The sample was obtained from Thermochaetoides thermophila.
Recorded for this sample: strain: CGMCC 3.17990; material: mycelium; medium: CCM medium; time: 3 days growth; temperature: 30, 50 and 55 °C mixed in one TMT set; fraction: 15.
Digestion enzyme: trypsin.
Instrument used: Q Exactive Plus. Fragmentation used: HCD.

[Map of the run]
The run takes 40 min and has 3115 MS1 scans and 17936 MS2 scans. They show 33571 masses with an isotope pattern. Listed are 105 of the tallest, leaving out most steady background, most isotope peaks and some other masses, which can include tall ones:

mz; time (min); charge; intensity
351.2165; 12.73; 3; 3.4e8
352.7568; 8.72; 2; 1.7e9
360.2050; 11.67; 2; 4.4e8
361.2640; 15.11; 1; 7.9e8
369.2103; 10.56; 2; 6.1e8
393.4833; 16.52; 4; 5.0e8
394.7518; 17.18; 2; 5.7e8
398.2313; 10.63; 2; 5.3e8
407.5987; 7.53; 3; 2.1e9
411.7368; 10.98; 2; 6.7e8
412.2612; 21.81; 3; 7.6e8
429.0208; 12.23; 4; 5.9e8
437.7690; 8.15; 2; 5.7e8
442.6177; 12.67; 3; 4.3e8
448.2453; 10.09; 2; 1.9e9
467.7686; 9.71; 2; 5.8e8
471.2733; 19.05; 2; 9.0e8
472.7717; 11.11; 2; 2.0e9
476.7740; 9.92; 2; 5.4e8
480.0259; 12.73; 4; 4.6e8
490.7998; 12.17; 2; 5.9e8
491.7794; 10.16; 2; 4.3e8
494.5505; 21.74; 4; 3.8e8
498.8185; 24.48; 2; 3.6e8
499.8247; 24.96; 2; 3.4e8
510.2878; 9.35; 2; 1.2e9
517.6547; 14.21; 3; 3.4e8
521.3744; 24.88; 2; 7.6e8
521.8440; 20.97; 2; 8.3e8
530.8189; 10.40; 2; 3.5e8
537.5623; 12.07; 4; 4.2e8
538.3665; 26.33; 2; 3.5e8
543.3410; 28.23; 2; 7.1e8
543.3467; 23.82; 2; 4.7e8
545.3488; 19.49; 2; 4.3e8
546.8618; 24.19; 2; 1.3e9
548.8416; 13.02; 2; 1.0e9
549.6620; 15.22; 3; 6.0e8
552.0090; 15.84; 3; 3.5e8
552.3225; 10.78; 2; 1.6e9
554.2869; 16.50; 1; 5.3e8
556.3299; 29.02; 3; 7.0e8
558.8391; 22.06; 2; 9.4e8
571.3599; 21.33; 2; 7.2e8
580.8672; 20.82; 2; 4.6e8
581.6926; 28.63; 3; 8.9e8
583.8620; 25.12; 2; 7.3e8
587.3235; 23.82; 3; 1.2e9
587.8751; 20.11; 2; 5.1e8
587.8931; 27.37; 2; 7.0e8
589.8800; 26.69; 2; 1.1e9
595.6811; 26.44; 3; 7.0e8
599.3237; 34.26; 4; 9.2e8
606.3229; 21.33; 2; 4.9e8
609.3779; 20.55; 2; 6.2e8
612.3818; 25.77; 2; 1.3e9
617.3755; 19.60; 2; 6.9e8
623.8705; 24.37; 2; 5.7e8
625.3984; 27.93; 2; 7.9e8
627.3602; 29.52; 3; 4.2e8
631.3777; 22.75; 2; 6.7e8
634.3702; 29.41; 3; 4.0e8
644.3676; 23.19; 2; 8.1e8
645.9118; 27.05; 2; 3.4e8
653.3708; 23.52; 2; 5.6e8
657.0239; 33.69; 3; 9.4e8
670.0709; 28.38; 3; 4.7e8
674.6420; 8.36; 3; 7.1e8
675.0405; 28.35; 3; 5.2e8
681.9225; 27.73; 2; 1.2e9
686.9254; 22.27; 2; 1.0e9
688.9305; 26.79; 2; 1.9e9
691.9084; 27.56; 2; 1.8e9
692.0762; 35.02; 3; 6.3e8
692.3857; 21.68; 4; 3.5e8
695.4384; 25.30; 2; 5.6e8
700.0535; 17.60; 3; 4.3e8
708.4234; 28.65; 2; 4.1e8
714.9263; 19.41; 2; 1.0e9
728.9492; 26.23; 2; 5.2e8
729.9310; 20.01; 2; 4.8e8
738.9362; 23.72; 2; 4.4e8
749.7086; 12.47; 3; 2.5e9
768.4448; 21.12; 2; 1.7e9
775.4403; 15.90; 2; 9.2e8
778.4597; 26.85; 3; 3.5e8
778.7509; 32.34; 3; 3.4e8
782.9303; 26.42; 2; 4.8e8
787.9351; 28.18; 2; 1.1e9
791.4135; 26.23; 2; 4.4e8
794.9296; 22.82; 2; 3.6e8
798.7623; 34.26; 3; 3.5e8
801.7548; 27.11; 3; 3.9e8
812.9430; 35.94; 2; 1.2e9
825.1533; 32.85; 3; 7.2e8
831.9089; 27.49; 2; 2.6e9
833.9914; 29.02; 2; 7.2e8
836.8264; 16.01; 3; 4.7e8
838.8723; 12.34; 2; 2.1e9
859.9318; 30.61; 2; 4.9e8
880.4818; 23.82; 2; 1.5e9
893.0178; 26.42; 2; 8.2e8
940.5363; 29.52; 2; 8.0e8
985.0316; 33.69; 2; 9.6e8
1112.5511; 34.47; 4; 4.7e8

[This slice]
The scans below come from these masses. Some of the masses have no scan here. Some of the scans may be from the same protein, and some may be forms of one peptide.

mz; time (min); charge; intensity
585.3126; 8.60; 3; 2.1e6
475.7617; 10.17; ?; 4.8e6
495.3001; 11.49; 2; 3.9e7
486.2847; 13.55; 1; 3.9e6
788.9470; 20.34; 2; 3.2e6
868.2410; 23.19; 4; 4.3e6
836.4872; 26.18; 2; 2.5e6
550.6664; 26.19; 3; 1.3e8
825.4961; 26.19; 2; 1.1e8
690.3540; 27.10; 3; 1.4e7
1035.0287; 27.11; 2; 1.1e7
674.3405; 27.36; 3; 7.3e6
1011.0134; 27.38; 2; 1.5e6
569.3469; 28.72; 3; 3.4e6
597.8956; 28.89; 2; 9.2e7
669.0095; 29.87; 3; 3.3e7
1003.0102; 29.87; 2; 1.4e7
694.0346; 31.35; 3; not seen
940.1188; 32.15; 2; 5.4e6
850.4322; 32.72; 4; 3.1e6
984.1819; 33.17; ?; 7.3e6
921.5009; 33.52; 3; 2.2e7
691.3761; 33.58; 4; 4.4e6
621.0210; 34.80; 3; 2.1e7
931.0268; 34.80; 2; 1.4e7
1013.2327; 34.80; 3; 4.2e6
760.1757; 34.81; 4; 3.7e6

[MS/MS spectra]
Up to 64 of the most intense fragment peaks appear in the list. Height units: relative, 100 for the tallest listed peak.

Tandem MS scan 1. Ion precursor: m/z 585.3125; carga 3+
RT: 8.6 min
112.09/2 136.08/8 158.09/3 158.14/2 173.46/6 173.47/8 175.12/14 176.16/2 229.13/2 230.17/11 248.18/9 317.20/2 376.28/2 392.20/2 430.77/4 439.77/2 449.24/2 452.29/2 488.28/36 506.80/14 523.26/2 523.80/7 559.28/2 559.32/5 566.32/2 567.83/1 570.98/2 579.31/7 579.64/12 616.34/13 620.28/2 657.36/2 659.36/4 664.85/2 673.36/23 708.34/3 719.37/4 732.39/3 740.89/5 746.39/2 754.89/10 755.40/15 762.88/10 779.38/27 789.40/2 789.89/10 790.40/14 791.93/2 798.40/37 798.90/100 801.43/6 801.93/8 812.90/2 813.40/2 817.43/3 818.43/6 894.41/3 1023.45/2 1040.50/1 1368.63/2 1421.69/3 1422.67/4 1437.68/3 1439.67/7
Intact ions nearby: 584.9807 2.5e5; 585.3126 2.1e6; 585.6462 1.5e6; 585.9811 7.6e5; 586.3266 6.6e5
Best candidate: [+229.1629]-SGK[+229.1629]EDAANNYAR (prob. 99%)
Ions assigned:
112.09/2[immonium R-17] 136.08/8[immonium Y] 158.09/3[y1-17] 158.14/2[?] 173.46/6[?] 173.47/8[?] 175.12/14[y1] 176.16/2[?] 229.13/2[y2-17] 230.17/11[intact tag] 248.18/9[?] 317.20/2[b1] 376.28/2[?] 392.20/2[y3-17] 430.77/4[b4^2] 439.77/2[?] 449.24/2[?] 452.29/2[?] 488.28/36[b5^2] 506.80/14[?] 523.26/2[y4] 523.80/7[b6^2] 559.28/2[?] 559.32/5[b7^2] 566.32/2[?] 567.83/1[?] 570.98/2[?] 579.31/7[precursor-18^3] 579.64/12[precursor-17^3] 616.34/13[b8^2] 620.28/2[y5-17] 657.36/2[?] 659.36/4[?] 664.85/2[b9-17^2] 673.36/23[b9^2] 708.34/3[y6] 719.37/4[y11^2] 732.39/3[?] 740.89/5[?] 746.39/2[?] 754.89/10[b10^2] 755.40/15[b10^2+i] 762.88/10[?] 779.38/27[y7] 789.40/2[?] 789.89/10[?] 790.40/14[?] 791.93/2[?] 798.40/37[?] 798.90/100[?] 801.43/6[?] 801.93/8[?] 812.90/2[?] 813.40/2[?] 817.43/3[?] 818.43/6[?] 894.41/3[y8] 1023.45/2[y9] 1040.50/1[?] 1368.63/2[?] 1421.69/3[?] 1422.67/4[?] 1437.68/3[?] 1439.67/7[?]

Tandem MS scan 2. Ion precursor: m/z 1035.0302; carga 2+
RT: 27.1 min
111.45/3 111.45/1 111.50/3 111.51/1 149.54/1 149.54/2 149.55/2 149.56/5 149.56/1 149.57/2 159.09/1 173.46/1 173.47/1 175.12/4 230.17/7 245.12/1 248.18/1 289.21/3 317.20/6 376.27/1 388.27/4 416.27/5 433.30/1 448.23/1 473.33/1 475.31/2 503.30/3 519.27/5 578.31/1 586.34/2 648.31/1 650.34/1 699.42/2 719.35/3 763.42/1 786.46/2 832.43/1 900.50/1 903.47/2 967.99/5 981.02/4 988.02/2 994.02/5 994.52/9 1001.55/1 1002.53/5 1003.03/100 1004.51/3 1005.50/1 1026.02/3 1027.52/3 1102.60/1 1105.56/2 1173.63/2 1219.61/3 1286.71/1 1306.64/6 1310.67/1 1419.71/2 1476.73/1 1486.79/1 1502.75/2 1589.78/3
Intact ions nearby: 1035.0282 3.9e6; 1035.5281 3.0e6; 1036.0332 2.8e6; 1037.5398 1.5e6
Best candidate: [+229.1629]-SVSM[+15.9949]LSNTTAIAEAWSR (prob. 99%)
Ions assigned:
111.45/3[?] 111.45/1[?] 111.50/3[?] 111.51/1[?] 149.54/1[?] 149.54/2[?] 149.55/2[?] 149.56/5[?] 149.56/1[?] 149.57/2[?] 159.09/1[immonium W] 173.46/1[?] 173.47/1[?] 175.12/4[y1] 230.17/7[intact tag] 245.12/1[y2-17] 248.18/1[?] 289.21/3[a1] 317.20/6[b1] 376.27/1[?] 388.27/4[a2] 416.27/5[b2] 433.30/1[?] 448.23/1[y3] 473.33/1[?] 475.31/2[a3] 503.30/3[b3] 519.27/5[y4] 578.31/1[?] 586.34/2[b4-64] 648.31/1[y5] 650.34/1[b4] 699.42/2[b5-64] 719.35/3[y6] 763.42/1[b5] 786.46/2[b6-64] 832.43/1[y7] 900.50/1[b7-64] 903.47/2[y8] 967.99/5[?] 981.02/4[?] 988.02/2[?] 994.02/5[?] 994.52/9[?] 1001.55/1[b8-64] 1002.53/5[?] 1003.03/100[precursor-64^2] 1004.51/3[y9] 1005.50/1[?] 1026.02/3[precursor-18^2] 1027.52/3[?] 1102.60/1[b9-64] 1105.56/2[y10] 1173.63/2[b10-64] 1219.61/3[y11] 1286.71/1[b11-64] 1306.64/6[y12] 1310.67/1[?] 1419.71/2[y13] 1476.73/1[?] 1486.79/1[b13-64] 1502.75/2[y14-64] 1589.78/3[y15-64]

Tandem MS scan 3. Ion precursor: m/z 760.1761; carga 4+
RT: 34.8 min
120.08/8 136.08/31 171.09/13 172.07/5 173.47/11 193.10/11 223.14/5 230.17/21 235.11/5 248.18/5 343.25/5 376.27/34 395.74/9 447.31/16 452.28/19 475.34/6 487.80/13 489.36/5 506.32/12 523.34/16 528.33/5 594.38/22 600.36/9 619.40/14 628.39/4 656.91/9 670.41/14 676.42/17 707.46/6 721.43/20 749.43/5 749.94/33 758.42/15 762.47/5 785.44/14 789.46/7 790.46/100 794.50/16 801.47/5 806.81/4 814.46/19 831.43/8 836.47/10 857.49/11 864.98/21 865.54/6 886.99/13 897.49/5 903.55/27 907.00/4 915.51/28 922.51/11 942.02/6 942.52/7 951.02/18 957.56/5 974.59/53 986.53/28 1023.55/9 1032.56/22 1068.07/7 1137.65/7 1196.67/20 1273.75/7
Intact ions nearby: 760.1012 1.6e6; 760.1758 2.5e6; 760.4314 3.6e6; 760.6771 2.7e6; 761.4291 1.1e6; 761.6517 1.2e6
Best candidate: [+229.1629]-LYIGNLAYATTEGE[+57.0215]LK[+229.1629]DFFK[+229.1629] (prob. 40%); or [+229.1629]-LYIGNLAYATTEGELK[+229.1629]D[+57.0215]FFK[+229.1629] (prob. 20%); or [+229.1629]-LYIGNLAYATTE[+57.0215]GELK[+229.1629]DFFK[+229.1629] (prob. 15%)
Too few site-determining ions to place the modification firmly.
Ions assigned (first sequence):
120.08/8[immonium F] 136.08/31[immonium Y] 171.09/13[?] 172.07/5[int GN] 173.47/11[?] 193.10/11[?] 223.14/5[?] 230.17/21[intact tag] 235.11/5[int AY] 248.18/5[?] 343.25/5[b1] 376.27/34[y1] 395.74/9[?] 447.31/16[?] 452.28/19[?] 475.34/6[?] 487.80/13[?] 489.36/5[?] 506.32/12[b2] 523.34/16[y2] 528.33/5[?] 594.38/22[?] 600.36/9[?] 619.40/14[b3] 628.39/4[y6^2] 656.91/9[?] 670.41/14[y3] 676.42/17[b4] 707.46/6[?] 721.43/20[y7^2] 749.43/5[?] 749.94/33[y8^2] 758.42/15[?] 762.47/5[a5] 785.44/14[y4] 789.46/7[?] 790.46/100[b5] 794.50/16[?] 801.47/5[?] 806.81/4[?] 814.46/19[y9^2] 831.43/8[?] 836.47/10[?] 857.49/11[?] 864.98/21[y10^2] 865.54/6[?] 886.99/13[?] 897.49/5[?] 903.55/27[b6] 907.00/4[y11-17^2] 915.51/28[y11^2] 922.51/11[?] 942.02/6[y12-18^2] 942.52/7[y12-17^2] 951.02/18[y12^2] 957.56/5[b7-17] 974.59/53[b7] 986.53/28[?] 1023.55/9[y13-18^2] 1032.56/22[y13^2] 1068.07/7[y14^2] 1137.65/7[b8] 1196.67/20[?] 1273.75/7[?]

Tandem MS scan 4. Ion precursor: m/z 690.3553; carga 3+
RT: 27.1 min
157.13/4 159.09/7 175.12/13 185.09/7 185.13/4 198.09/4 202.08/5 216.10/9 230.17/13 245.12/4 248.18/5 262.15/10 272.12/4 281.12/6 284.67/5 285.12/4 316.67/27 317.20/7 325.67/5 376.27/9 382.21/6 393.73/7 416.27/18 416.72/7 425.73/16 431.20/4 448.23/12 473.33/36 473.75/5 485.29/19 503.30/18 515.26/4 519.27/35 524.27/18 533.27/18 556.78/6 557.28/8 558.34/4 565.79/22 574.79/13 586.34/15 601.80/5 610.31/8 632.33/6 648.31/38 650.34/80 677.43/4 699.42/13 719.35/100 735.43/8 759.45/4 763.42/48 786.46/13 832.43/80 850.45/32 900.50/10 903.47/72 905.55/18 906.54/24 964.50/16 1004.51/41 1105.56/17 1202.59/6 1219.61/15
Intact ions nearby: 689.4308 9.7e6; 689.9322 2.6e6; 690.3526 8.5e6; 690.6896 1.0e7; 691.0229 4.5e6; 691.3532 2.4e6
The same neutral mass as scan 2, at another charge and at about the same time. The peaks in common include scan 2's y4, y5, y6, y7, y8, y9, y10 and y11.
Best candidate: [+229.1629]-SVSM[+15.9949]LSNTTAIAEAWSR (prob. 99%)
Ions assigned:
157.13/4[int AI-28] 159.09/7[immonium W] 175.12/13[y1] 185.09/7[?] 185.13/4[int AI] 198.09/4[int NT-18] 202.08/5[int SN] 216.10/9[int NT] 230.17/13[intact tag] 245.12/4[y2-17] 248.18/5[?] 262.15/10[y2] 272.12/4[int AEA] 281.12/6[?] 284.67/5[?] 285.12/4[?] 316.67/27[?] 317.20/7[b1] 325.67/5[?] 376.27/9[?] 382.21/6[?] 393.73/7[?] 416.27/18[b2] 416.72/7[?] 425.73/16[?] 431.20/4[y3-17] 448.23/12[y3] 473.33/36[?] 473.75/5[?] 485.29/19[b3-18] 503.30/18[b3] 515.26/4[?] 519.27/35[y4] 524.27/18[?] 533.27/18[?] 556.78/6[?] 557.28/8[?] 558.34/4[?] 565.79/22[?] 574.79/13[?] 586.34/15[b4-64] 601.80/5[?] 610.31/8[y11^2] 632.33/6[b4-18] 648.31/38[y5] 650.34/80[b4] 677.43/4[?] 699.42/13[b5-64] 719.35/100[y6] 735.43/8[a5] 759.45/4[?] 763.42/48[b5] 786.46/13[b6-64] 832.43/80[y7] 850.45/32[b6] 900.50/10[b7-64] 903.47/72[y8] 905.55/18[?] 906.54/24[?] 964.50/16[b7] 1004.51/41[y9] 1105.56/17[y10] 1202.59/6[y11-17] 1219.61/15[y11]

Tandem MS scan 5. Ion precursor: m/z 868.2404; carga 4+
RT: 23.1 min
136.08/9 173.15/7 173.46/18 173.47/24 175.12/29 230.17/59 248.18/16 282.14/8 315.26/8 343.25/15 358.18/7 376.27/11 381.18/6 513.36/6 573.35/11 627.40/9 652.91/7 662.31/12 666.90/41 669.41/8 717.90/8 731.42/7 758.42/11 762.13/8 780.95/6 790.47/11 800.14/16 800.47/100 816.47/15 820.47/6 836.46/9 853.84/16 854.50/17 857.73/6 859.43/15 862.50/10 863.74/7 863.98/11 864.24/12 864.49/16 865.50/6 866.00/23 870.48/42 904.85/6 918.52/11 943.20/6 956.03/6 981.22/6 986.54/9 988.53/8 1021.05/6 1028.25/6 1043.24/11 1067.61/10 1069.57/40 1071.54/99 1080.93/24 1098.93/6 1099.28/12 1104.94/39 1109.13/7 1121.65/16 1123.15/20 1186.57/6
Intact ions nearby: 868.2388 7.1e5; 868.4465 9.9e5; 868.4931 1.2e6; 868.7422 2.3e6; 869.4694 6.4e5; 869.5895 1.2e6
Best candidate: unknown

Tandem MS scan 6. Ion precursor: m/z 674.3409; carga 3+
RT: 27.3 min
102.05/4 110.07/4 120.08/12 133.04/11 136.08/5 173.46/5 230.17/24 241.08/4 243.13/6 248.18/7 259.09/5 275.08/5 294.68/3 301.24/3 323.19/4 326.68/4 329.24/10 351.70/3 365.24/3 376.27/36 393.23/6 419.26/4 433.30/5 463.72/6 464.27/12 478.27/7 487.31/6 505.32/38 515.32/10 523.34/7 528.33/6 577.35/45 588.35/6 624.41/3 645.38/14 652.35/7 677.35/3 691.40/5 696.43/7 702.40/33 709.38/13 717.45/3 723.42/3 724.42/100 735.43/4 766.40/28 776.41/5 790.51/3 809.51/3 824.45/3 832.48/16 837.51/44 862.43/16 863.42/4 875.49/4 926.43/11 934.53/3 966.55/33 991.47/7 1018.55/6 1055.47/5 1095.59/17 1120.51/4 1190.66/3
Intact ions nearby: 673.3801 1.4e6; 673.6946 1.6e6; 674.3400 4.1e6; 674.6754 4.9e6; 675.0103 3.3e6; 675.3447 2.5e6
Best candidate: [+229.1629]-YALFIEEC[+57.0215]GGM[+15.9949]EK[+229.1629] (prob. 99%)
Ions assigned:
102.05/4[immonium E] 110.07/4[?] 120.08/12[immonium F] 133.04/11[immonium C(cam)] 136.08/5[immonium Y] 173.46/5[?] 230.17/24[intact tag] 241.08/4[int EE-18] 243.13/6[int IE] 248.18/7[?] 259.09/5[int EE] 275.08/5[int C[+57.0215]GG] 294.68/3[y3-64^2] 301.24/3[?] 323.19/4[?] 326.68/4[y3^2] 329.24/10[?] 351.70/3[?] 365.24/3[a1] 376.27/36[y1] 393.23/6[b1] 419.26/4[?] 433.30/5[?] 463.72/6[y6^2] 464.27/12[b2] 478.27/7[?] 487.31/6[y2-18] 505.32/38[y2] 515.32/10[?] 523.34/7[?] 528.33/6[?] 577.35/45[b3] 588.35/6[y3-64] 624.41/3[?] 645.38/14[y4-64] 652.35/7[y3] 677.35/3[?] 691.40/5[?] 696.43/7[a4] 702.40/33[y5-64] 709.38/13[y4] 717.45/3[?] 723.42/3[?] 724.42/100[b4] 735.43/4[?] 766.40/28[y5] 776.41/5[?] 790.51/3[?] 809.51/3[a5] 824.45/3[?] 832.48/16[?] 837.51/44[b5] 862.43/16[y6-64] 863.42/4[?] 875.49/4[?] 926.43/11[y6] 934.53/3[?] 966.55/33[b6] 991.47/7[y7-64] 1018.55/6[?] 1055.47/5[y7] 1095.59/17[b7] 1120.51/4[y8-64] 1190.66/3[?]

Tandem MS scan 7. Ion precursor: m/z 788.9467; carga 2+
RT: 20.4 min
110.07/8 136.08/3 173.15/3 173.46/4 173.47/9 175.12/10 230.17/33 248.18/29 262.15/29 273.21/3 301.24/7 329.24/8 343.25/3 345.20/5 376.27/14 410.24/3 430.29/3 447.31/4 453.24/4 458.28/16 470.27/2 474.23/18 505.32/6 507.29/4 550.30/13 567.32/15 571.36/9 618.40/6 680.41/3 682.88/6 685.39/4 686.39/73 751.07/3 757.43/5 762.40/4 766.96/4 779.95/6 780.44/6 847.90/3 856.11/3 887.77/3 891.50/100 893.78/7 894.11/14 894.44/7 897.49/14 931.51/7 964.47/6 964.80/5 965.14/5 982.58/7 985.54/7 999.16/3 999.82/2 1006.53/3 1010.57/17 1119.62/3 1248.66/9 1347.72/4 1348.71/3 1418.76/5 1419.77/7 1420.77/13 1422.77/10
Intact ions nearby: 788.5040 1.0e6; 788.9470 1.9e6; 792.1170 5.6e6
Best candidate: [+229.1629]-VELDPNLPPPTR (prob. 99%)
Ions assigned:
110.07/8[?] 136.08/3[?] 173.15/3[?] 173.46/4[?] 173.47/9[?] 175.12/10[y1] 230.17/33[intact tag] 248.18/29[?] 262.15/29[?] 273.21/3[?] 301.24/7[a1] 329.24/8[b1] 343.25/3[?] 345.20/5[?] 376.27/14[?] 410.24/3[?] 430.29/3[a2] 447.31/4[?] 453.24/4[y4-17] 458.28/16[b2] 470.27/2[y4] 474.23/18[?] 505.32/6[?] 507.29/4[?] 550.30/13[y5-17] 567.32/15[y5] 571.36/9[b3] 618.40/6[?] 680.41/3[y6] 682.88/6[?] 685.39/4[?] 686.39/73[b4] 751.07/3[?] 757.43/5[?] 762.40/4[?] 766.96/4[?] 779.95/6[precursor-18^2] 780.44/6[precursor-17^2] 847.90/3[?] 856.11/3[?] 887.77/3[?] 891.50/100[y8] 893.78/7[?] 894.11/14[?] 894.44/7[?] 897.49/14[b6] 931.51/7[?] 964.47/6[?] 964.80/5[?] 965.14/5[?] 982.58/7[a7] 985.54/7[?] 999.16/3[?] 999.82/2[?] 1006.53/3[y9] 1010.57/17[b7] 1119.62/3[y10] 1248.66/9[y11] 1347.72/4[?] 1348.71/3[?] 1418.76/5[?] 1419.77/7[?] 1420.77/13[?] 1422.77/10[?]

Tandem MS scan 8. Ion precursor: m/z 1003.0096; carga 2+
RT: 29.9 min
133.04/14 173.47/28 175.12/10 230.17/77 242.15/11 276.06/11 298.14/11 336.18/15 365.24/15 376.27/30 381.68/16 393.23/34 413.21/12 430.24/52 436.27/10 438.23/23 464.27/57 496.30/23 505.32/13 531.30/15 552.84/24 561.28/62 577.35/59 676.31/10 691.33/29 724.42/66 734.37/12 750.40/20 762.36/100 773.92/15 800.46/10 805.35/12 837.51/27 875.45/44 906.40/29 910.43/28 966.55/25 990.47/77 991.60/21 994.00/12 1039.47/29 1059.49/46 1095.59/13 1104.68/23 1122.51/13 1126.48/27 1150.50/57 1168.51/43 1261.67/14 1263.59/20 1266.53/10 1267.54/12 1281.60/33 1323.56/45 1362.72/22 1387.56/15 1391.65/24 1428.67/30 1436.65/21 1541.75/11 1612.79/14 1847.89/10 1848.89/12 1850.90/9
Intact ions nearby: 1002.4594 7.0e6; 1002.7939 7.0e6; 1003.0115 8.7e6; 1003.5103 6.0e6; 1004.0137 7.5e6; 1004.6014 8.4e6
Relative to scan 6, this peptide measures about 16.00 Da lighter. The peaks in common include scan 6's b2, b3, b4, b5, b6, b7, y1 and y2. Shifted by that mass: that scan's y5 to 750.40, y6 to 910.43, y7 to 1039.47.
Best candidate: [+229.1629]-YALFIEEC[+57.0215]GGMEK[+229.1629] (prob. 99%)
Ions assigned:
133.04/14[immonium C(cam)] 173.47/28[?] 175.12/10[?] 230.17/77[intact tag] 242.15/11[?] 276.06/11[?] 298.14/11[?] 336.18/15[?] 365.24/15[a1] 376.27/30[y1] 381.68/16[?] 393.23/34[b1] 413.21/12[?] 430.24/52[?] 436.27/10[a2] 438.23/23[?] 464.27/57[b2] 496.30/23[?] 505.32/13[y2] 531.30/15[?] 552.84/24[?] 561.28/62[?] 577.35/59[b3] 676.31/10[?] 691.33/29[?] 724.42/66[b4] 734.37/12[?] 750.40/20[y5] 762.36/100[?] 773.92/15[?] 800.46/10[?] 805.35/12[?] 837.51/27[b5] 875.45/44[?] 906.40/29[?] 910.43/28[y6] 966.55/25[b6] 990.47/77[?] 991.60/21[?] 994.00/12[precursor-18^2] 1039.47/29[y7] 1059.49/46[?] 1095.59/13[b7] 1104.68/23[?] 1122.51/13[?] 1126.48/27[?] 1150.50/57[y8-18] 1168.51/43[y8] 1261.67/14[?] 1263.59/20[y9-18] 1266.53/10[?] 1267.54/12[?] 1281.60/33[y9] 1323.56/45[?] 1362.72/22[?] 1387.56/15[?] 1391.65/24[?] 1428.67/30[y10] 1436.65/21[?] 1541.75/11[y11] 1612.79/14[y12] 1847.89/10[?] 1848.89/12[?] 1850.90/9[?]
Looks chimeric with: [+229.1629]-EK[+229.1629]GFAIPAC[+57.0215]NVTSSSTVVAALEAAR/3 at m/z 1003.21, with 175.12 [y1]; 800.46 [y8]; 991.60 [b5]; 1104.68 [b6]; 1261.67 [y13]; 1362.72 [y14]

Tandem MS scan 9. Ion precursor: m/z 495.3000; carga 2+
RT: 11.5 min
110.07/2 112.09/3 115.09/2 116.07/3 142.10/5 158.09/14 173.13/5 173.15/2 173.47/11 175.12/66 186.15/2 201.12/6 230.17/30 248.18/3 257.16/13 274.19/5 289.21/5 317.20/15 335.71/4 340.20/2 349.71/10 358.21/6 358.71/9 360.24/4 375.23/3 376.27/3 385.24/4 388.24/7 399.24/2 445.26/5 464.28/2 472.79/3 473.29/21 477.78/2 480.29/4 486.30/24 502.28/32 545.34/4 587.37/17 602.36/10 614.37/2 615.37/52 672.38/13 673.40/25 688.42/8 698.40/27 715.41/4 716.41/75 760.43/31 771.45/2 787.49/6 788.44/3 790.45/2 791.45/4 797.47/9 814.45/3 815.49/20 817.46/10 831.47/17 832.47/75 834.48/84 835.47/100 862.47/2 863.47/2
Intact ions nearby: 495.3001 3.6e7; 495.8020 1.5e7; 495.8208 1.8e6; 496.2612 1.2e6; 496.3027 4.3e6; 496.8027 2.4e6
Best candidate: [+229.1629]-SAGGLTVR (prob. 99%)
Ions assigned:
110.07/2[?] 112.09/3[immonium R-17] 115.09/2[?] 116.07/3[?] 142.10/5[?] 158.09/14[y1-17] 173.13/5[int TV-28] 173.15/2[?] 173.47/11[?] 175.12/66[y1] 186.15/2[?] 201.12/6[int TV] 230.17/30[intact tag] 248.18/3[?] 257.16/13[y2-17] 274.19/5[y2] 289.21/5[a1] 317.20/15[b1] 335.71/4[?] 340.20/2[?] 349.71/10[?] 358.21/6[y3-17] 358.71/9[?] 360.24/4[a2] 375.23/3[y3] 376.27/3[?] 385.24/4[?] 388.24/7[b2] 399.24/2[?] 445.26/5[b3] 464.28/2[?] 472.79/3[?] 473.29/21[?] 477.78/2[?] 480.29/4[?] 486.30/24[precursor-18^2] 502.28/32[b4] 545.34/4[y5] 587.37/17[a5] 602.36/10[y6] 614.37/2[?] 615.37/52[b5] 672.38/13[?] 673.40/25[y7] 688.42/8[a6] 698.40/27[b6-18] 715.41/4[?] 716.41/75[b6] 760.43/31[?] 771.45/2[?] 787.49/6[a7] 788.44/3[?] 790.45/2[?] 791.45/4[?] 797.47/9[b7-18] 814.45/3[?] 815.49/20[b7] 817.46/10[?] 831.47/17[?] 832.47/75[?] 834.48/84[?] 835.47/100[?] 862.47/2[?] 863.47/2[?]

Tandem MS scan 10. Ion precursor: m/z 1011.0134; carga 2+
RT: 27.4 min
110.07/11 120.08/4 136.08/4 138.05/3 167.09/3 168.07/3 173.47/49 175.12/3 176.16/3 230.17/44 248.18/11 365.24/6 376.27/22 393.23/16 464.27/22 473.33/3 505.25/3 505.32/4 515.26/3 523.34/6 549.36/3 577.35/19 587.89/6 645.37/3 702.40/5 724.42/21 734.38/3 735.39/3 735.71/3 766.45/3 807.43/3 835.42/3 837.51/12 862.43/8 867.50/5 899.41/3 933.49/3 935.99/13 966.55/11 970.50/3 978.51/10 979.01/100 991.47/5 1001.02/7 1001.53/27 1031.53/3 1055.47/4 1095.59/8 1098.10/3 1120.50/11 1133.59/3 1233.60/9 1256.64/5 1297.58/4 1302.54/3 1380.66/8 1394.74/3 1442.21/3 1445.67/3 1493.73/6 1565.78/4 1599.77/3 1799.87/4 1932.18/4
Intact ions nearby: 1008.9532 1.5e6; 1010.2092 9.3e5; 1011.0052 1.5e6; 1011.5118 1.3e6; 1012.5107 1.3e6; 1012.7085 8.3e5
Same neutral mass as scan 6, at another charge and at about the same time. Shared peaks include scan 6's b3, b4, b5, b6, b7, y1, y2 and y7.
Best candidate: [+229.1629]-YALFIEEC[+57.0215]GGM[+15.9949]EK[+229.1629] (prob. 99%)
Ions assigned:
110.07/11[?] 120.08/4[immonium F] 136.08/4[immonium Y] 138.05/3[?] 167.09/3[?] 168.07/3[?] 173.47/49[?] 175.12/3[?] 176.16/3[?] 230.17/44[intact tag] 248.18/11[?] 365.24/6[a1] 376.27/22[y1] 393.23/16[b1] 464.27/22[b2] 473.33/3[?] 505.25/3[?] 505.32/4[y2] 515.26/3[?] 523.34/6[?] 549.36/3[a3] 577.35/19[b3] 587.89/6[?] 645.37/3[y4-64] 702.40/5[y5-64] 724.42/21[b4] 734.38/3[?] 735.39/3[?] 735.71/3[?] 766.45/3[?] 807.43/3[?] 835.42/3[?] 837.51/12[b5] 862.43/8[y6-64] 867.50/5[?] 899.41/3[?] 933.49/3[?] 935.99/13[?] 966.55/11[b6] 970.50/3[?] 978.51/10[?] 979.01/100[precursor-64^2] 991.47/5[y7-64] 1001.02/7[?] 1001.53/27[?] 1031.53/3[?] 1055.47/4[y7] 1095.59/8[b7] 1098.10/3[?] 1120.50/11[y8-64] 1133.59/3[?] 1233.60/9[y9-64] 1256.64/5[?] 1297.58/4[y9] 1302.54/3[?] 1380.66/8[y10-64] 1394.74/3[?] 1442.21/3[?] 1445.67/3[?] 1493.73/6[?] 1565.78/4[?] 1599.77/3[?] 1799.87/4[?] 1932.18/4[?]

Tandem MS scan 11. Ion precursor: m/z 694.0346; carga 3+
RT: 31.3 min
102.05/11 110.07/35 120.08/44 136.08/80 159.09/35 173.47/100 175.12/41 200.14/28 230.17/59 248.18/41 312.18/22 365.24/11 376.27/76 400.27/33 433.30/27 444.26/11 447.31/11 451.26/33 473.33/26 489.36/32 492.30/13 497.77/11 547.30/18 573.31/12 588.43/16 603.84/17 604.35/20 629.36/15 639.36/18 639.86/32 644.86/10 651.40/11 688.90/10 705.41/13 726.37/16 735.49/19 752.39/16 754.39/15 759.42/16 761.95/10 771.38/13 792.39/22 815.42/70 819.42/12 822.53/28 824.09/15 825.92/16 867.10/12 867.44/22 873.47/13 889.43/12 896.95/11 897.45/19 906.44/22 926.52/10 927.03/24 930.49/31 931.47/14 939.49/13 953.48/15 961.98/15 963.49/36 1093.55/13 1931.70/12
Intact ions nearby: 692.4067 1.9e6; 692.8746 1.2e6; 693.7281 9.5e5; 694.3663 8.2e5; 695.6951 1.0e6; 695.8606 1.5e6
Best candidate: [+229.1629]-VDEFGELIRPEDYLR (prob. 99%)
Ions assigned:
102.05/11[immonium E] 110.07/35[?] 120.08/44[immonium F] 136.08/80[immonium Y] 159.09/35[?] 173.47/100[?] 175.12/41[y1] 200.14/28[?] 230.17/59[intact tag] 248.18/41[?] 312.18/22[?] 365.24/11[?] 376.27/76[?] 400.27/33[?] 433.30/27[?] 444.26/11[b2] 447.31/11[?] 451.26/33[y3] 473.33/26[?] 489.36/32[?] 492.30/13[?] 497.77/11[?] 547.30/18[?] 573.31/12[b3] 588.43/16[?] 603.84/17[?] 604.35/20[?] 629.36/15[?] 639.36/18[?] 639.86/32[?] 644.86/10[b9^2] 651.40/11[?] 688.90/10[?] 705.41/13[?] 726.37/16[?] 735.49/19[?] 752.39/16[?] 754.39/15[y12^2] 759.42/16[?] 761.95/10[?] 771.38/13[?] 792.39/22[y6] 815.42/70[b12^2] 819.42/12[?] 822.53/28[?] 824.09/15[?] 825.92/16[?] 867.10/12[?] 867.44/22[y14-18^2] 873.47/13[?] 889.43/12[?] 896.95/11[b13^2] 897.45/19[b13^2+i] 906.44/22[b6] 926.52/10[?] 927.03/24[?] 930.49/31[?] 931.47/14[?] 939.49/13[?] 953.48/15[b14^2] 961.98/15[?] 963.49/36[?] 1093.55/13[?] 1931.70/12[?]

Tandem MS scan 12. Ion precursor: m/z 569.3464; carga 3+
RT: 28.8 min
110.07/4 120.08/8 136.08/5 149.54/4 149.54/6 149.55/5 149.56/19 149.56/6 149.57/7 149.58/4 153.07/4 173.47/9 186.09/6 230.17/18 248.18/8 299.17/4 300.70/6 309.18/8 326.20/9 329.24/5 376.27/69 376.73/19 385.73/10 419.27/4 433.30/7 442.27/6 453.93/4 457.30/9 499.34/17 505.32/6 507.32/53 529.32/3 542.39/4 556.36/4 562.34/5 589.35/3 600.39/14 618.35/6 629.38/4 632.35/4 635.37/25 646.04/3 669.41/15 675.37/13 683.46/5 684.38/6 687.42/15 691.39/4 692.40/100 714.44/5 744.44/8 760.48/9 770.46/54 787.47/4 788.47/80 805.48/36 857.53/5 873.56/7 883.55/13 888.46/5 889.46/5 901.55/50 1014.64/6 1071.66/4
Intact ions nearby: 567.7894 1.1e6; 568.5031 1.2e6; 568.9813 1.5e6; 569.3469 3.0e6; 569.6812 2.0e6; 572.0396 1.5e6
Best candidate: [+229.1629]-VGLTSTIIGQMK[+229.1629] (prob. 99%)
Ions assigned:
110.07/4[?] 120.08/8[?] 136.08/5[?] 149.54/4[?] 149.54/6[?] 149.55/5[?] 149.56/19[?] 149.56/6[?] 149.57/7[?] 149.58/4[?] 153.07/4[?] 173.47/9[?] 186.09/6[int GQ] 230.17/18[intact tag] 248.18/8[?] 299.17/4[int IGQ] 300.70/6[?] 309.18/8[?] 326.20/9[?] 329.24/5[b1] 376.27/69[y1] 376.73/19[?] 385.73/10[?] 419.27/4[?] 433.30/7[?] 442.27/6[?] 453.93/4[?] 457.30/9[?] 499.34/17[b3] 505.32/6[?] 507.32/53[y2] 529.32/3[?] 542.39/4[?] 556.36/4[?] 562.34/5[?] 589.35/3[?] 600.39/14[b4] 618.35/6[y3-17] 629.38/4[?] 632.35/4[?] 635.37/25[y3] 646.04/3[?] 669.41/15[b5-18] 675.37/13[y4-17] 683.46/5[?] 684.38/6[?] 687.42/15[b5] 691.39/4[?] 692.40/100[y4] 714.44/5[?] 744.44/8[?] 760.48/9[a6] 770.46/54[b6-18] 787.47/4[?] 788.47/80[b6] 805.48/36[y5] 857.53/5[?] 873.56/7[a7] 883.55/13[b7-18] 888.46/5[?] 889.46/5[?] 901.55/50[b7] 1014.64/6[b8] 1071.66/4[b9]

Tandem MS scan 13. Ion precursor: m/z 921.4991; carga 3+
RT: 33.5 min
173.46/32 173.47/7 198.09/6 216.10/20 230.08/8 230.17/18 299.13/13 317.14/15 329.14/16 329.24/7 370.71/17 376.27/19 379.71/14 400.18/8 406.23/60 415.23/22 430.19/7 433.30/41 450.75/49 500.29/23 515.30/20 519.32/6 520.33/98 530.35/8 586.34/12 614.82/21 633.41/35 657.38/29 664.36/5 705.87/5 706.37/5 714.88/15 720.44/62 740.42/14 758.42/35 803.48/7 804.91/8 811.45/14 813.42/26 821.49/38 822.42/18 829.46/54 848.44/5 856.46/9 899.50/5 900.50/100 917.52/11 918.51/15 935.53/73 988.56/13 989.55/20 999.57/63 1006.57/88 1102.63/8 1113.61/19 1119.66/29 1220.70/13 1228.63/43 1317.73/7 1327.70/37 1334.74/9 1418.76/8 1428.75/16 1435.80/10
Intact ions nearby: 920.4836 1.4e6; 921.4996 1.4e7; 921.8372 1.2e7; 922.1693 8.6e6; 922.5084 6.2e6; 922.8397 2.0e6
Best candidate: [+229.1629]-VADAATAAVNDVTNTLANTSISGK[+229.1629] (prob. 99%)
Ions assigned:
173.46/32[?] 173.47/7[?] 198.09/6[int TN-18] 216.10/20[int TN] 230.08/8[int ND] 230.17/18[intact tag] 299.13/13[int TNT-18] 317.14/15[int TNT] 329.14/16[int VND] 329.24/7[b1] 370.71/17[?] 376.27/19[y1] 379.71/14[?] 400.18/8[int AVND] 406.23/60[?] 415.23/22[?] 430.19/7[int NDVT] 433.30/41[y2] 450.75/49[?] 500.29/23[?] 515.30/20[b3] 519.32/6[?] 520.33/98[y3] 530.35/8[?] 586.34/12[b4] 614.82/21[?] 633.41/35[y4] 657.38/29[b5] 664.36/5[?] 705.87/5[?] 706.37/5[?] 714.88/15[?] 720.44/62[y5] 740.42/14[b6-18] 758.42/35[b6] 803.48/7[y6-18] 804.91/8[?] 811.45/14[b7-18] 813.42/26[?] 821.49/38[y6] 822.42/18[?] 829.46/54[b7] 848.44/5[?] 856.46/9[?] 899.50/5[?] 900.50/100[b8] 917.52/11[y7-18] 918.51/15[y7-17] 935.53/73[y7] 988.56/13[y8-18] 989.55/20[y8-17] 999.57/63[b9] 1006.57/88[y8] 1102.63/8[y9-17] 1113.61/19[b10] 1119.66/29[y9] 1220.70/13[y10] 1228.63/43[b11] 1317.73/7[y11-17] 1327.70/37[b12] 1334.74/9[y11] 1418.76/8[y12-17] 1428.75/16[b13] 1435.80/10[y12]

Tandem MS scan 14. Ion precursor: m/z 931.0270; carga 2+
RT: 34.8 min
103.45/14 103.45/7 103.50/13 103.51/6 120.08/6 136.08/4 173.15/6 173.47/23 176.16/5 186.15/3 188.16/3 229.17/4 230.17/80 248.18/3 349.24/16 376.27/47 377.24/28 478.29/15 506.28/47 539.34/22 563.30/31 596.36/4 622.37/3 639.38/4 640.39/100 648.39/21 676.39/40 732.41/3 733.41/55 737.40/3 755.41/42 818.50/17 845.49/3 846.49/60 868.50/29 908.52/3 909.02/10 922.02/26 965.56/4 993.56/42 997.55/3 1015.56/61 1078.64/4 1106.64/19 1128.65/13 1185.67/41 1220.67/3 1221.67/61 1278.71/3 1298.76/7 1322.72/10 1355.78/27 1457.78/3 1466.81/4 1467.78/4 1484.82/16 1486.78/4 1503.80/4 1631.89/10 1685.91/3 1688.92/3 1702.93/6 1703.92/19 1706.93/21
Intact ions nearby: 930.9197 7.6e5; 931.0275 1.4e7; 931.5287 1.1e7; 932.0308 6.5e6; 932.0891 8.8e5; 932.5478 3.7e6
Best candidate: [+229.1629]-FEGLGIFIDTYK[+229.1629] (prob. 99%)
Ions assigned:
103.45/14[?] 103.45/7[?] 103.50/13[?] 103.51/6[?] 120.08/6[immonium F] 136.08/4[immonium Y] 173.15/6[?] 173.47/23[?] 176.16/5[?] 186.15/3[?] 188.16/3[?] 229.17/4[?] 230.17/80[intact tag] 248.18/3[?] 349.24/16[a1] 376.27/47[y1] 377.24/28[b1] 478.29/15[a2] 506.28/47[b2] 539.34/22[y2] 563.30/31[b3] 596.36/4[?] 622.37/3[y3-18] 639.38/4[?] 640.39/100[y3] 648.39/21[a4] 676.39/40[b4] 732.41/3[?] 733.41/55[b5] 737.40/3[y4-18] 755.41/42[y4] 818.50/17[a6] 845.49/3[?] 846.49/60[b6] 868.50/29[y5] 908.52/3[?] 909.02/10[?] 922.02/26[precursor-18^2] 965.56/4[a7] 993.56/42[b7] 997.55/3[y6-18] 1015.56/61[y6] 1078.64/4[a8] 1106.64/19[b8] 1128.65/13[y7] 1185.67/41[y8] 1220.67/3[?] 1221.67/61[b9] 1278.71/3[?] 1298.76/7[y9] 1322.72/10[b10] 1355.78/27[y10] 1457.78/3[?] 1466.81/4[y11-18] 1467.78/4[?] 1484.82/16[y11] 1486.78/4[?] 1503.80/4[?] 1631.89/10[?] 1685.91/3[?] 1688.92/3[?] 1702.93/6[?] 1703.92/19[?] 1706.93/21[?]

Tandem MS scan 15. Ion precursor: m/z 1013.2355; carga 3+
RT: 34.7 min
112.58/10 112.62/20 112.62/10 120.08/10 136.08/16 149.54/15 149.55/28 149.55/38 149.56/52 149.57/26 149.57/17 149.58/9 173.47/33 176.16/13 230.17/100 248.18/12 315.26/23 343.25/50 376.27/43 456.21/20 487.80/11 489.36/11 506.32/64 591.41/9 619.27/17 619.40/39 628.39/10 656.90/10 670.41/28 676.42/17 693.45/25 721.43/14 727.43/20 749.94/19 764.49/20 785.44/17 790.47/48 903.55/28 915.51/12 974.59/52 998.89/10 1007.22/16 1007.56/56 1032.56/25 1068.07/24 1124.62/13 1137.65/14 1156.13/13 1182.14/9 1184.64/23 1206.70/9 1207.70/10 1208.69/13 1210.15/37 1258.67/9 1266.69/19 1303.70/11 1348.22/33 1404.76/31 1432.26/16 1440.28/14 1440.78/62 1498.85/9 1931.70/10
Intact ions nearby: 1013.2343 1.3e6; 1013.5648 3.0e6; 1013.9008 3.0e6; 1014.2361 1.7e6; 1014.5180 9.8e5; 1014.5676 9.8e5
Best candidate: [+229.1629]-LYIGNLAYATTEGE[+57.0215]LK[+229.1629]DFFK[+229.1629] (prob. 65%)
Ions assigned:
112.58/10[?] 112.62/20[?] 112.62/10[?] 120.08/10[immonium F] 136.08/16[immonium Y] 149.54/15[?] 149.55/28[?] 149.55/38[?] 149.56/52[?] 149.57/26[?] 149.57/17[?] 149.58/9[?] 173.47/33[?] 176.16/13[?] 230.17/100[intact tag] 248.18/12[?] 315.26/23[a1] 343.25/50[b1] 376.27/43[y1] 456.21/20[?] 487.80/11[?] 489.36/11[?] 506.32/64[b2] 591.41/9[a3] 619.27/17[?] 619.40/39[b3] 628.39/10[y6^2] 656.90/10[?] 670.41/28[y3] 676.42/17[b4] 693.45/25[?] 721.43/14[y7^2] 727.43/20[?] 749.94/19[y8^2] 764.49/20[?] 785.44/17[y4] 790.47/48[b5] 903.55/28[b6] 915.51/12[y11^2] 974.59/52[b7] 998.89/10[?] 1007.22/16[precursor-18^3] 1007.56/56[precursor-17^3] 1032.56/25[y13^2] 1068.07/24[y14^2] 1124.62/13[y15^2] 1137.65/14[b8] 1156.13/13[?] 1182.14/9[?] 1184.64/23[b17^2] 1206.70/9[?] 1207.70/10[?] 1208.69/13[b9] 1210.15/37[y17^2] 1258.67/9[?] 1266.69/19[y18^2] 1303.70/11[?] 1348.22/33[y19^2] 1404.76/31[?] 1432.26/16[?] 1440.28/14[?] 1440.78/62[?] 1498.85/9[y8] 1931.70/10[?]

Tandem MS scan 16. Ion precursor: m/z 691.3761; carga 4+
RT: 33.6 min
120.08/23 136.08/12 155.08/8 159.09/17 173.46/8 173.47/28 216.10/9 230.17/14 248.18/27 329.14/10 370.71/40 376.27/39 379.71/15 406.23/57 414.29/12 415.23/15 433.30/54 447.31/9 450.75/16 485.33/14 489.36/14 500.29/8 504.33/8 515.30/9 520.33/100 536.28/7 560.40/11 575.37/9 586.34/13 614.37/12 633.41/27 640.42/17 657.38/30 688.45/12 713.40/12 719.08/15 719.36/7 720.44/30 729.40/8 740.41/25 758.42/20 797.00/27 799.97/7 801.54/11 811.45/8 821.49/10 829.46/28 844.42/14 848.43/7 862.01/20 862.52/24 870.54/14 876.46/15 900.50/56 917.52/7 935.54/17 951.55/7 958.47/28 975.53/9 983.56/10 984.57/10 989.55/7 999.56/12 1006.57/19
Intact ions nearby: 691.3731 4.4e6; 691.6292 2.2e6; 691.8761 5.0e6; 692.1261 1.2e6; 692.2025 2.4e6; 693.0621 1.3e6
Same neutral mass as scan 13, in a different charge state and at about the same time. Shared peaks include scan 13's y1, y2, y3, y4, y5, y6, y7 and y8.
Best candidate: [+229.1629]-VADAATAAVNDVTNTLANTSISGK[+229.1629] (prob. 99%)
Ions assigned:
120.08/23[?] 136.08/12[?] 155.08/8[?] 159.09/17[?] 173.46/8[?] 173.47/28[?] 216.10/9[int TN] 230.17/14[intact tag] 248.18/27[?] 329.14/10[int VND] 370.71/40[?] 376.27/39[y1] 379.71/15[?] 406.23/57[?] 414.29/12[?] 415.23/15[?] 433.30/54[y2] 447.31/9[?] 450.75/16[?] 485.33/14[?] 489.36/14[?] 500.29/8[?] 504.33/8[?] 515.30/9[b3] 520.33/100[y3] 536.28/7[?] 560.40/11[?] 575.37/9[?] 586.34/13[b4] 614.37/12[?] 633.41/27[y4] 640.42/17[?] 657.38/30[b5] 688.45/12[?] 713.40/12[?] 719.08/15[?] 719.36/7[?] 720.44/30[y5] 729.40/8[?] 740.41/25[b6-18] 758.42/20[b6] 797.00/27[?] 799.97/7[?] 801.54/11[?] 811.45/8[b7-18] 821.49/10[y6] 829.46/28[b7] 844.42/14[?] 848.43/7[?] 862.01/20[?] 862.52/24[?] 870.54/14[?] 876.46/15[?] 900.50/56[b8] 917.52/7[y7-18] 935.54/17[y7] 951.55/7[?] 958.47/28[?] 975.53/9[?] 983.56/10[?] 984.57/10[?] 989.55/7[?] 999.56/12[b9] 1006.57/19[y8]

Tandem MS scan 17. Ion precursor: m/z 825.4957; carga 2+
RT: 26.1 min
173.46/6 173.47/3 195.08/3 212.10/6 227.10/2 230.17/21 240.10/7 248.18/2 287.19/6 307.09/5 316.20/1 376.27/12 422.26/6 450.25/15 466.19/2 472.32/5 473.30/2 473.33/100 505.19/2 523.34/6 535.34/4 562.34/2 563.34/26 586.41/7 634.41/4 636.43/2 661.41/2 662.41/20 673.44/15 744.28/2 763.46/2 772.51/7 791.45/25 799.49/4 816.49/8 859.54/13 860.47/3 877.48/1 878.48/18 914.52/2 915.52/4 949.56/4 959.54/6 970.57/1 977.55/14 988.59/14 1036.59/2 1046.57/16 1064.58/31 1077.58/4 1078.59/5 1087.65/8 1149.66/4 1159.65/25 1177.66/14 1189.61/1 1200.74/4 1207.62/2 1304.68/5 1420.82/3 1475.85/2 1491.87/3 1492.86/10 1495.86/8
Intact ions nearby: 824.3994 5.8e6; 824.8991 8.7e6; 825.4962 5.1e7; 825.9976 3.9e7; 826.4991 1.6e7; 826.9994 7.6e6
Best candidate: [+229.1629]-GYLVESVSIPK[+229.1629] (prob. 99%)
Ions assigned:
173.46/6[?] 173.47/3[?] 195.08/3[?] 212.10/6[?] 227.10/2[?] 230.17/21[intact tag] 240.10/7[?] 248.18/2[?] 287.19/6[b1] 307.09/5[?] 316.20/1[?] 376.27/12[y1] 422.26/6[a2] 450.25/15[b2] 466.19/2[?] 472.32/5[?] 473.30/2[?] 473.33/100[y2] 505.19/2[?] 523.34/6[?] 535.34/4[a3] 562.34/2[?] 563.34/26[b3] 586.41/7[y3] 634.41/4[a4] 636.43/2[?] 661.41/2[?] 662.41/20[b4] 673.44/15[y4] 744.28/2[?] 763.46/2[a5] 772.51/7[y5] 791.45/25[b5] 799.49/4[?] 816.49/8[precursor-18^2] 859.54/13[y6] 860.47/3[b6-18] 877.48/1[?] 878.48/18[b6] 914.52/2[?] 915.52/4[?] 949.56/4[a7] 959.54/6[b7-18] 970.57/1[y7-18] 977.55/14[b7] 988.59/14[y7] 1036.59/2[a8] 1046.57/16[b8-18] 1064.58/31[b8] 1077.58/4[?] 1078.59/5[?] 1087.65/8[y8] 1149.66/4[a9] 1159.65/25[b9-18] 1177.66/14[b9] 1189.61/1[?] 1200.74/4[y9] 1207.62/2[?] 1304.68/5[?] 1420.82/3[?] 1475.85/2[?] 1491.87/3[?] 1492.86/10[?] 1495.86/8[?]

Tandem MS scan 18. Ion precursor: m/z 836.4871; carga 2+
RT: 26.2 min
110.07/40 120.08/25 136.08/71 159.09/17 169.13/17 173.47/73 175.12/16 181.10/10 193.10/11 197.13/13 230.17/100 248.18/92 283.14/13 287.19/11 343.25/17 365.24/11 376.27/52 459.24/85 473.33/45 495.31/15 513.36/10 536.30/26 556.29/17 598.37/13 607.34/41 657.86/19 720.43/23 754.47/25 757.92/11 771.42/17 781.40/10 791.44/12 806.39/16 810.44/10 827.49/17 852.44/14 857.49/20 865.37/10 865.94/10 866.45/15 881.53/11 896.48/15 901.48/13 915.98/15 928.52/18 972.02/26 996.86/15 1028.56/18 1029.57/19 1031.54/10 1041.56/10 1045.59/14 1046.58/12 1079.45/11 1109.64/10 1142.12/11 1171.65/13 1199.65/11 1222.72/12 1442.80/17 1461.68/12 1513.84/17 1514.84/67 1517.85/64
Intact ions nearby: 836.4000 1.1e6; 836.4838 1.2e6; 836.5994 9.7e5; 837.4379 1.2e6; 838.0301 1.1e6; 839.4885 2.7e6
Best candidate: unidentified

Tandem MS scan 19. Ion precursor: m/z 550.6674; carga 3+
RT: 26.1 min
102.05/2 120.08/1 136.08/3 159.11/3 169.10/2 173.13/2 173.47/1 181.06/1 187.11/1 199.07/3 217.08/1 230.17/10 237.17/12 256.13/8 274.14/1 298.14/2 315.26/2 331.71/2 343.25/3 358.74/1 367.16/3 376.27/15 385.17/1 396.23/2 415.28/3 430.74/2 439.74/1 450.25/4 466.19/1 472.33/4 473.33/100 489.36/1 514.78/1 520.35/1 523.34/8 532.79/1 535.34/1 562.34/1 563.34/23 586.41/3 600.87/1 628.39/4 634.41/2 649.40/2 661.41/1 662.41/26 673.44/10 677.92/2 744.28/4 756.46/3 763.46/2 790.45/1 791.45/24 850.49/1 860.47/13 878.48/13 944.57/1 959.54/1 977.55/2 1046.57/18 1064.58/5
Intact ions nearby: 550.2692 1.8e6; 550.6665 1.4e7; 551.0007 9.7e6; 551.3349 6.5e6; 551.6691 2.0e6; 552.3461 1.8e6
Same neutral mass as scan 17, at another charge and at about the same time. The peaks in common include scan 17's b5, b6, b7, b8, y1, y2, y3 and y4.
Best candidate: [+229.1629]-GYLVESVSIPK[+229.1629] (prob. 99%)
Ions assigned:
102.05/2[immonium E] 120.08/1[?] 136.08/3[immonium Y] 159.11/3[int SV-28] 169.10/2[int SV-18] 173.13/2[?] 173.47/1[?] 181.06/1[?] 187.11/1[int SV] 199.07/3[int ES-18] 217.08/1[int ES] 230.17/10[intact tag] 237.17/12[y2^2] 256.13/8[int SVS-18] 274.14/1[int SVS] 298.14/2[?] 315.26/2[?] 331.71/2[?] 343.25/3[?] 358.74/1[?] 367.16/3[?] 376.27/15[y1] 385.17/1[?] 396.23/2[?] 415.28/3[?] 430.74/2[?] 439.74/1[?] 450.25/4[b2] 466.19/1[?] 472.33/4[?] 473.33/100[y2] 489.36/1[?] 514.78/1[?] 520.35/1[?] 523.34/8[?] 532.79/1[?] 535.34/1[a3] 562.34/1[?] 563.34/23[b3] 586.41/3[y3] 600.87/1[y9^2] 628.39/4[?] 634.41/2[a4] 649.40/2[?] 661.41/1[?] 662.41/26[b4] 673.44/10[y4] 677.92/2[?] 744.28/4[?] 756.46/3[?] 763.46/2[a5] 790.45/1[?] 791.45/24[b5] 850.49/1[a6] 860.47/13[b6-18] 878.48/13[b6] 944.57/1[?] 959.54/1[b7-18] 977.55/2[b7] 1046.57/18[b8-18] 1064.58/5[b8]

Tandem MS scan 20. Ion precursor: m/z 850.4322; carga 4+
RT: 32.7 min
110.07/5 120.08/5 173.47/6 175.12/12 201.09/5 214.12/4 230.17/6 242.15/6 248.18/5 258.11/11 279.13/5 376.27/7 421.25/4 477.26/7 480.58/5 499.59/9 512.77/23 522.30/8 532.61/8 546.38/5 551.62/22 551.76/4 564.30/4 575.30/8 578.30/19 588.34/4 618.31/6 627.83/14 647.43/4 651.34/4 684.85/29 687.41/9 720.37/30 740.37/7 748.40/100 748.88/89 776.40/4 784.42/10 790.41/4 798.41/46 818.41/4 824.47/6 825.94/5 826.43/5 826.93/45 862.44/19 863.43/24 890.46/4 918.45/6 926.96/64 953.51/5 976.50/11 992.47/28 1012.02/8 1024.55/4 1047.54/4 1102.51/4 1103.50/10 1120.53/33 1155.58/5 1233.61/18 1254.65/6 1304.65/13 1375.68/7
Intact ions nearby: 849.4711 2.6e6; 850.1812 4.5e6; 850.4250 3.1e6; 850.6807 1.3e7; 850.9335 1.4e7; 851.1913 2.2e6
Best candidate: [+229.1629]-C[+57.0215]VVVHEAMVNAGVGAEVAAAIQEDPETFVR via the M+1 peak (prob. 99%)
Ions assigned:
110.07/5[immonium H] 120.08/5[immonium F] 173.47/6[?] 175.12/12[y1] 201.09/5[int EA] 214.12/4[int VN] 230.17/6[intact tag] 242.15/6[int IQ] 248.18/5[?] 258.11/11[int QE] 279.13/5[?] 376.27/7[?] 421.25/4[y3] 477.26/7[b6^2] 480.58/5[?] 499.59/9[?] 512.77/23[b7^2] 522.30/8[y4] 532.61/8[?] 546.38/5[?] 551.62/22[?] 551.76/4[y9-18^2] 564.30/4[?] 575.30/8[?] 578.30/19[b8^2] 588.34/4[b3] 618.31/6[?] 627.83/14[b9^2] 647.43/4[?] 651.34/4[?] 684.85/29[b10^2] 687.41/9[b4] 720.37/30[b11^2] 740.37/7[b12-17^2] 748.40/100[y6] 748.88/89[b12^2] 776.40/4[?] 784.42/10[?] 790.41/4[?] 798.41/46[b13^2] 818.41/4[b14-17^2] 824.47/6[b5] 825.94/5[?] 826.43/5[?] 826.93/45[b14^2] 862.44/19[b15^2] 863.43/24[y7] 890.46/4[?] 918.45/6[b16-17^2] 926.96/64[b16^2] 953.51/5[b6] 976.50/11[b17^2] 992.47/28[y8] 1012.02/8[b18^2] 1024.55/4[b7] 1047.54/4[b19^2] 1102.51/4[y9-18] 1103.50/10[y9-17] 1120.53/33[y9] 1155.58/5[b8] 1233.61/18[y10] 1254.65/6[b9] 1304.65/13[y11] 1375.68/7[y12]

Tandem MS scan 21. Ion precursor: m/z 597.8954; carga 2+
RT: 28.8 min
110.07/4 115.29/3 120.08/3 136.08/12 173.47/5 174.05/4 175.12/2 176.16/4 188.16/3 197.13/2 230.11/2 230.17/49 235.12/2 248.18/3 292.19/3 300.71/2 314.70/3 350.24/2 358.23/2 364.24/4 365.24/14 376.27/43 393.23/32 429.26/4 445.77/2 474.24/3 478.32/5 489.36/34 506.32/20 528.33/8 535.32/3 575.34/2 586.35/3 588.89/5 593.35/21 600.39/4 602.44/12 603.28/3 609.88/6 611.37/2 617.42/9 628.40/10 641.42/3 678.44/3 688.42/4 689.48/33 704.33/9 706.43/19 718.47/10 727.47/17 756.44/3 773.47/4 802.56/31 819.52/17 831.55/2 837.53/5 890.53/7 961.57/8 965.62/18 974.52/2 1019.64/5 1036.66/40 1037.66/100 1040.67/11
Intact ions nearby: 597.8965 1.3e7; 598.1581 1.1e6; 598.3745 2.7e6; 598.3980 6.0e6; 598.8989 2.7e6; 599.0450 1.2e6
Best candidate: unassigned

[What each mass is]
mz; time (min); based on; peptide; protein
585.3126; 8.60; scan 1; [+229.1629]-SGK[+229.1629]EDAANNYAR; Tubulin alpha chain (G0SHT4)
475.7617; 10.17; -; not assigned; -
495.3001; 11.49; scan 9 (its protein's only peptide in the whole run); [+229.1629]-SAGGLTVR; CTHT_0041430 (rests on one peptide)
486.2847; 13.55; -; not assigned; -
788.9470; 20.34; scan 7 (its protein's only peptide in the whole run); [+229.1629]-VELDPNLPPPTR; Oligosaccharyltransferase subunit-like protein (G0SCA6) (rests on one peptide)
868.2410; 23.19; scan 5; not assigned; -
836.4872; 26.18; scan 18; not assigned; -
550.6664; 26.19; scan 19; [+229.1629]-GYLVESVSIPK[+229.1629]; RRM domain-containing protein (G0S6C7)
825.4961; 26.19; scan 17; [+229.1629]-GYLVESVSIPK[+229.1629]; RRM domain-containing protein (G0S6C7)
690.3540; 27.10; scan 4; [+229.1629]-SVSM[+15.9949]LSNTTAIAEAWSR; Tubulin alpha chain (G0SHT4)
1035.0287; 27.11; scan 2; [+229.1629]-SVSM[+15.9949]LSNTTAIAEAWSR; Tubulin alpha chain (G0SHT4)
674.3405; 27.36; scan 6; [+229.1629]-YALFIEEC[+57.0215]GGM[+15.9949]EK[+229.1629]; Importin subunit alpha (G0SDT2)
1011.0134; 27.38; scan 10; [+229.1629]-YALFIEEC[+57.0215]GGM[+15.9949]EK[+229.1629]; Importin subunit alpha (G0SDT2)
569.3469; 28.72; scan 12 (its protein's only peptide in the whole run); [+229.1629]-VGLTSTIIGQMK[+229.1629]; ATPase-like protein (G0SHA0) (rests on one peptide)
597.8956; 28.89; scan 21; not assigned; -
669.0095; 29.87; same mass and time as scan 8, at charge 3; [+229.1629]-YALFIEEC[+57.0215]GGMEK[+229.1629]; Importin subunit alpha (G0SDT2)
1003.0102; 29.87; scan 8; [+229.1629]-YALFIEEC[+57.0215]GGMEK[+229.1629]; Importin subunit alpha (G0SDT2)
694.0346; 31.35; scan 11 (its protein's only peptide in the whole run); [+229.1629]-VDEFGELIRPEDYLR; Cleavage and polyadenylation specificity factor subunit 2 (G0S2F2) (rests on one peptide)
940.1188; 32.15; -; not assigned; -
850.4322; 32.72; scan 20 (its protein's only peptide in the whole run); [+229.1629]-C[+57.0215]VVVHEAMVNAGVGAEVAAAIQEDPETFVR via the M+1 peak; CTHT_0041430 (rests on one peptide)
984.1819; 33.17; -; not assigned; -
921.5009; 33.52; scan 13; [+229.1629]-VADAATAAVNDVTNTLANTSISGK[+229.1629]; RRM domain-containing protein (G0S6C7)
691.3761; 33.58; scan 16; [+229.1629]-VADAATAAVNDVTNTLANTSISGK[+229.1629]; RRM domain-containing protein (G0S6C7)
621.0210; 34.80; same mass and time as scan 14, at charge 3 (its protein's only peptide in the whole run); [+229.1629]-FEGLGIFIDTYK[+229.1629]; L-type lectin-like domain-containing protein (G0S517) (rests on one peptide)
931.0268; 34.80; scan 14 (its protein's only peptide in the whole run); [+229.1629]-FEGLGIFIDTYK[+229.1629]; L-type lectin-like domain-containing protein (G0S517) (rests on one peptide)
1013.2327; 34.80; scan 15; [+229.1629]-LYIGNLAYATTEGE[+57.0215]LK[+229.1629]DFFK[+229.1629] (uncertain); RRM domain-containing protein (G0S6C7), if the peptide is right
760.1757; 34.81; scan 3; [+229.1629]-LYIGNLAYATTEGE[+57.0215]LK[+229.1629]DFFK[+229.1629] (only a guess); RRM domain-containing protein (G0S6C7), if the peptide is right

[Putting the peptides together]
- Scans 1, 2 and 4: 2 peptides of Tubulin alpha chain (CTHT_0073290, G0SHT4, Chaetomium thermophilum). These scans cover residues 95-106 and 380-396 of its 454 residues.
- Scans 9 and 20: 2 peptides of 2-oxoisovalerate dehydrogenase subunit beta, mitochondrial (CTHT_0041430, P9WF02, Chaetomium thermophilum). These scans cover residues 192-199 and 341-370 of its 469 residues.
- Scans 13, 16, 17 and 19: 2 peptides of RRM domain-containing protein (CTHT_0034440, G0S6C7, Chaetomium thermophilum). These scans cover residues 8-31 and 75-85 of its 369 residues. Scans 3 and 15 may belong here too.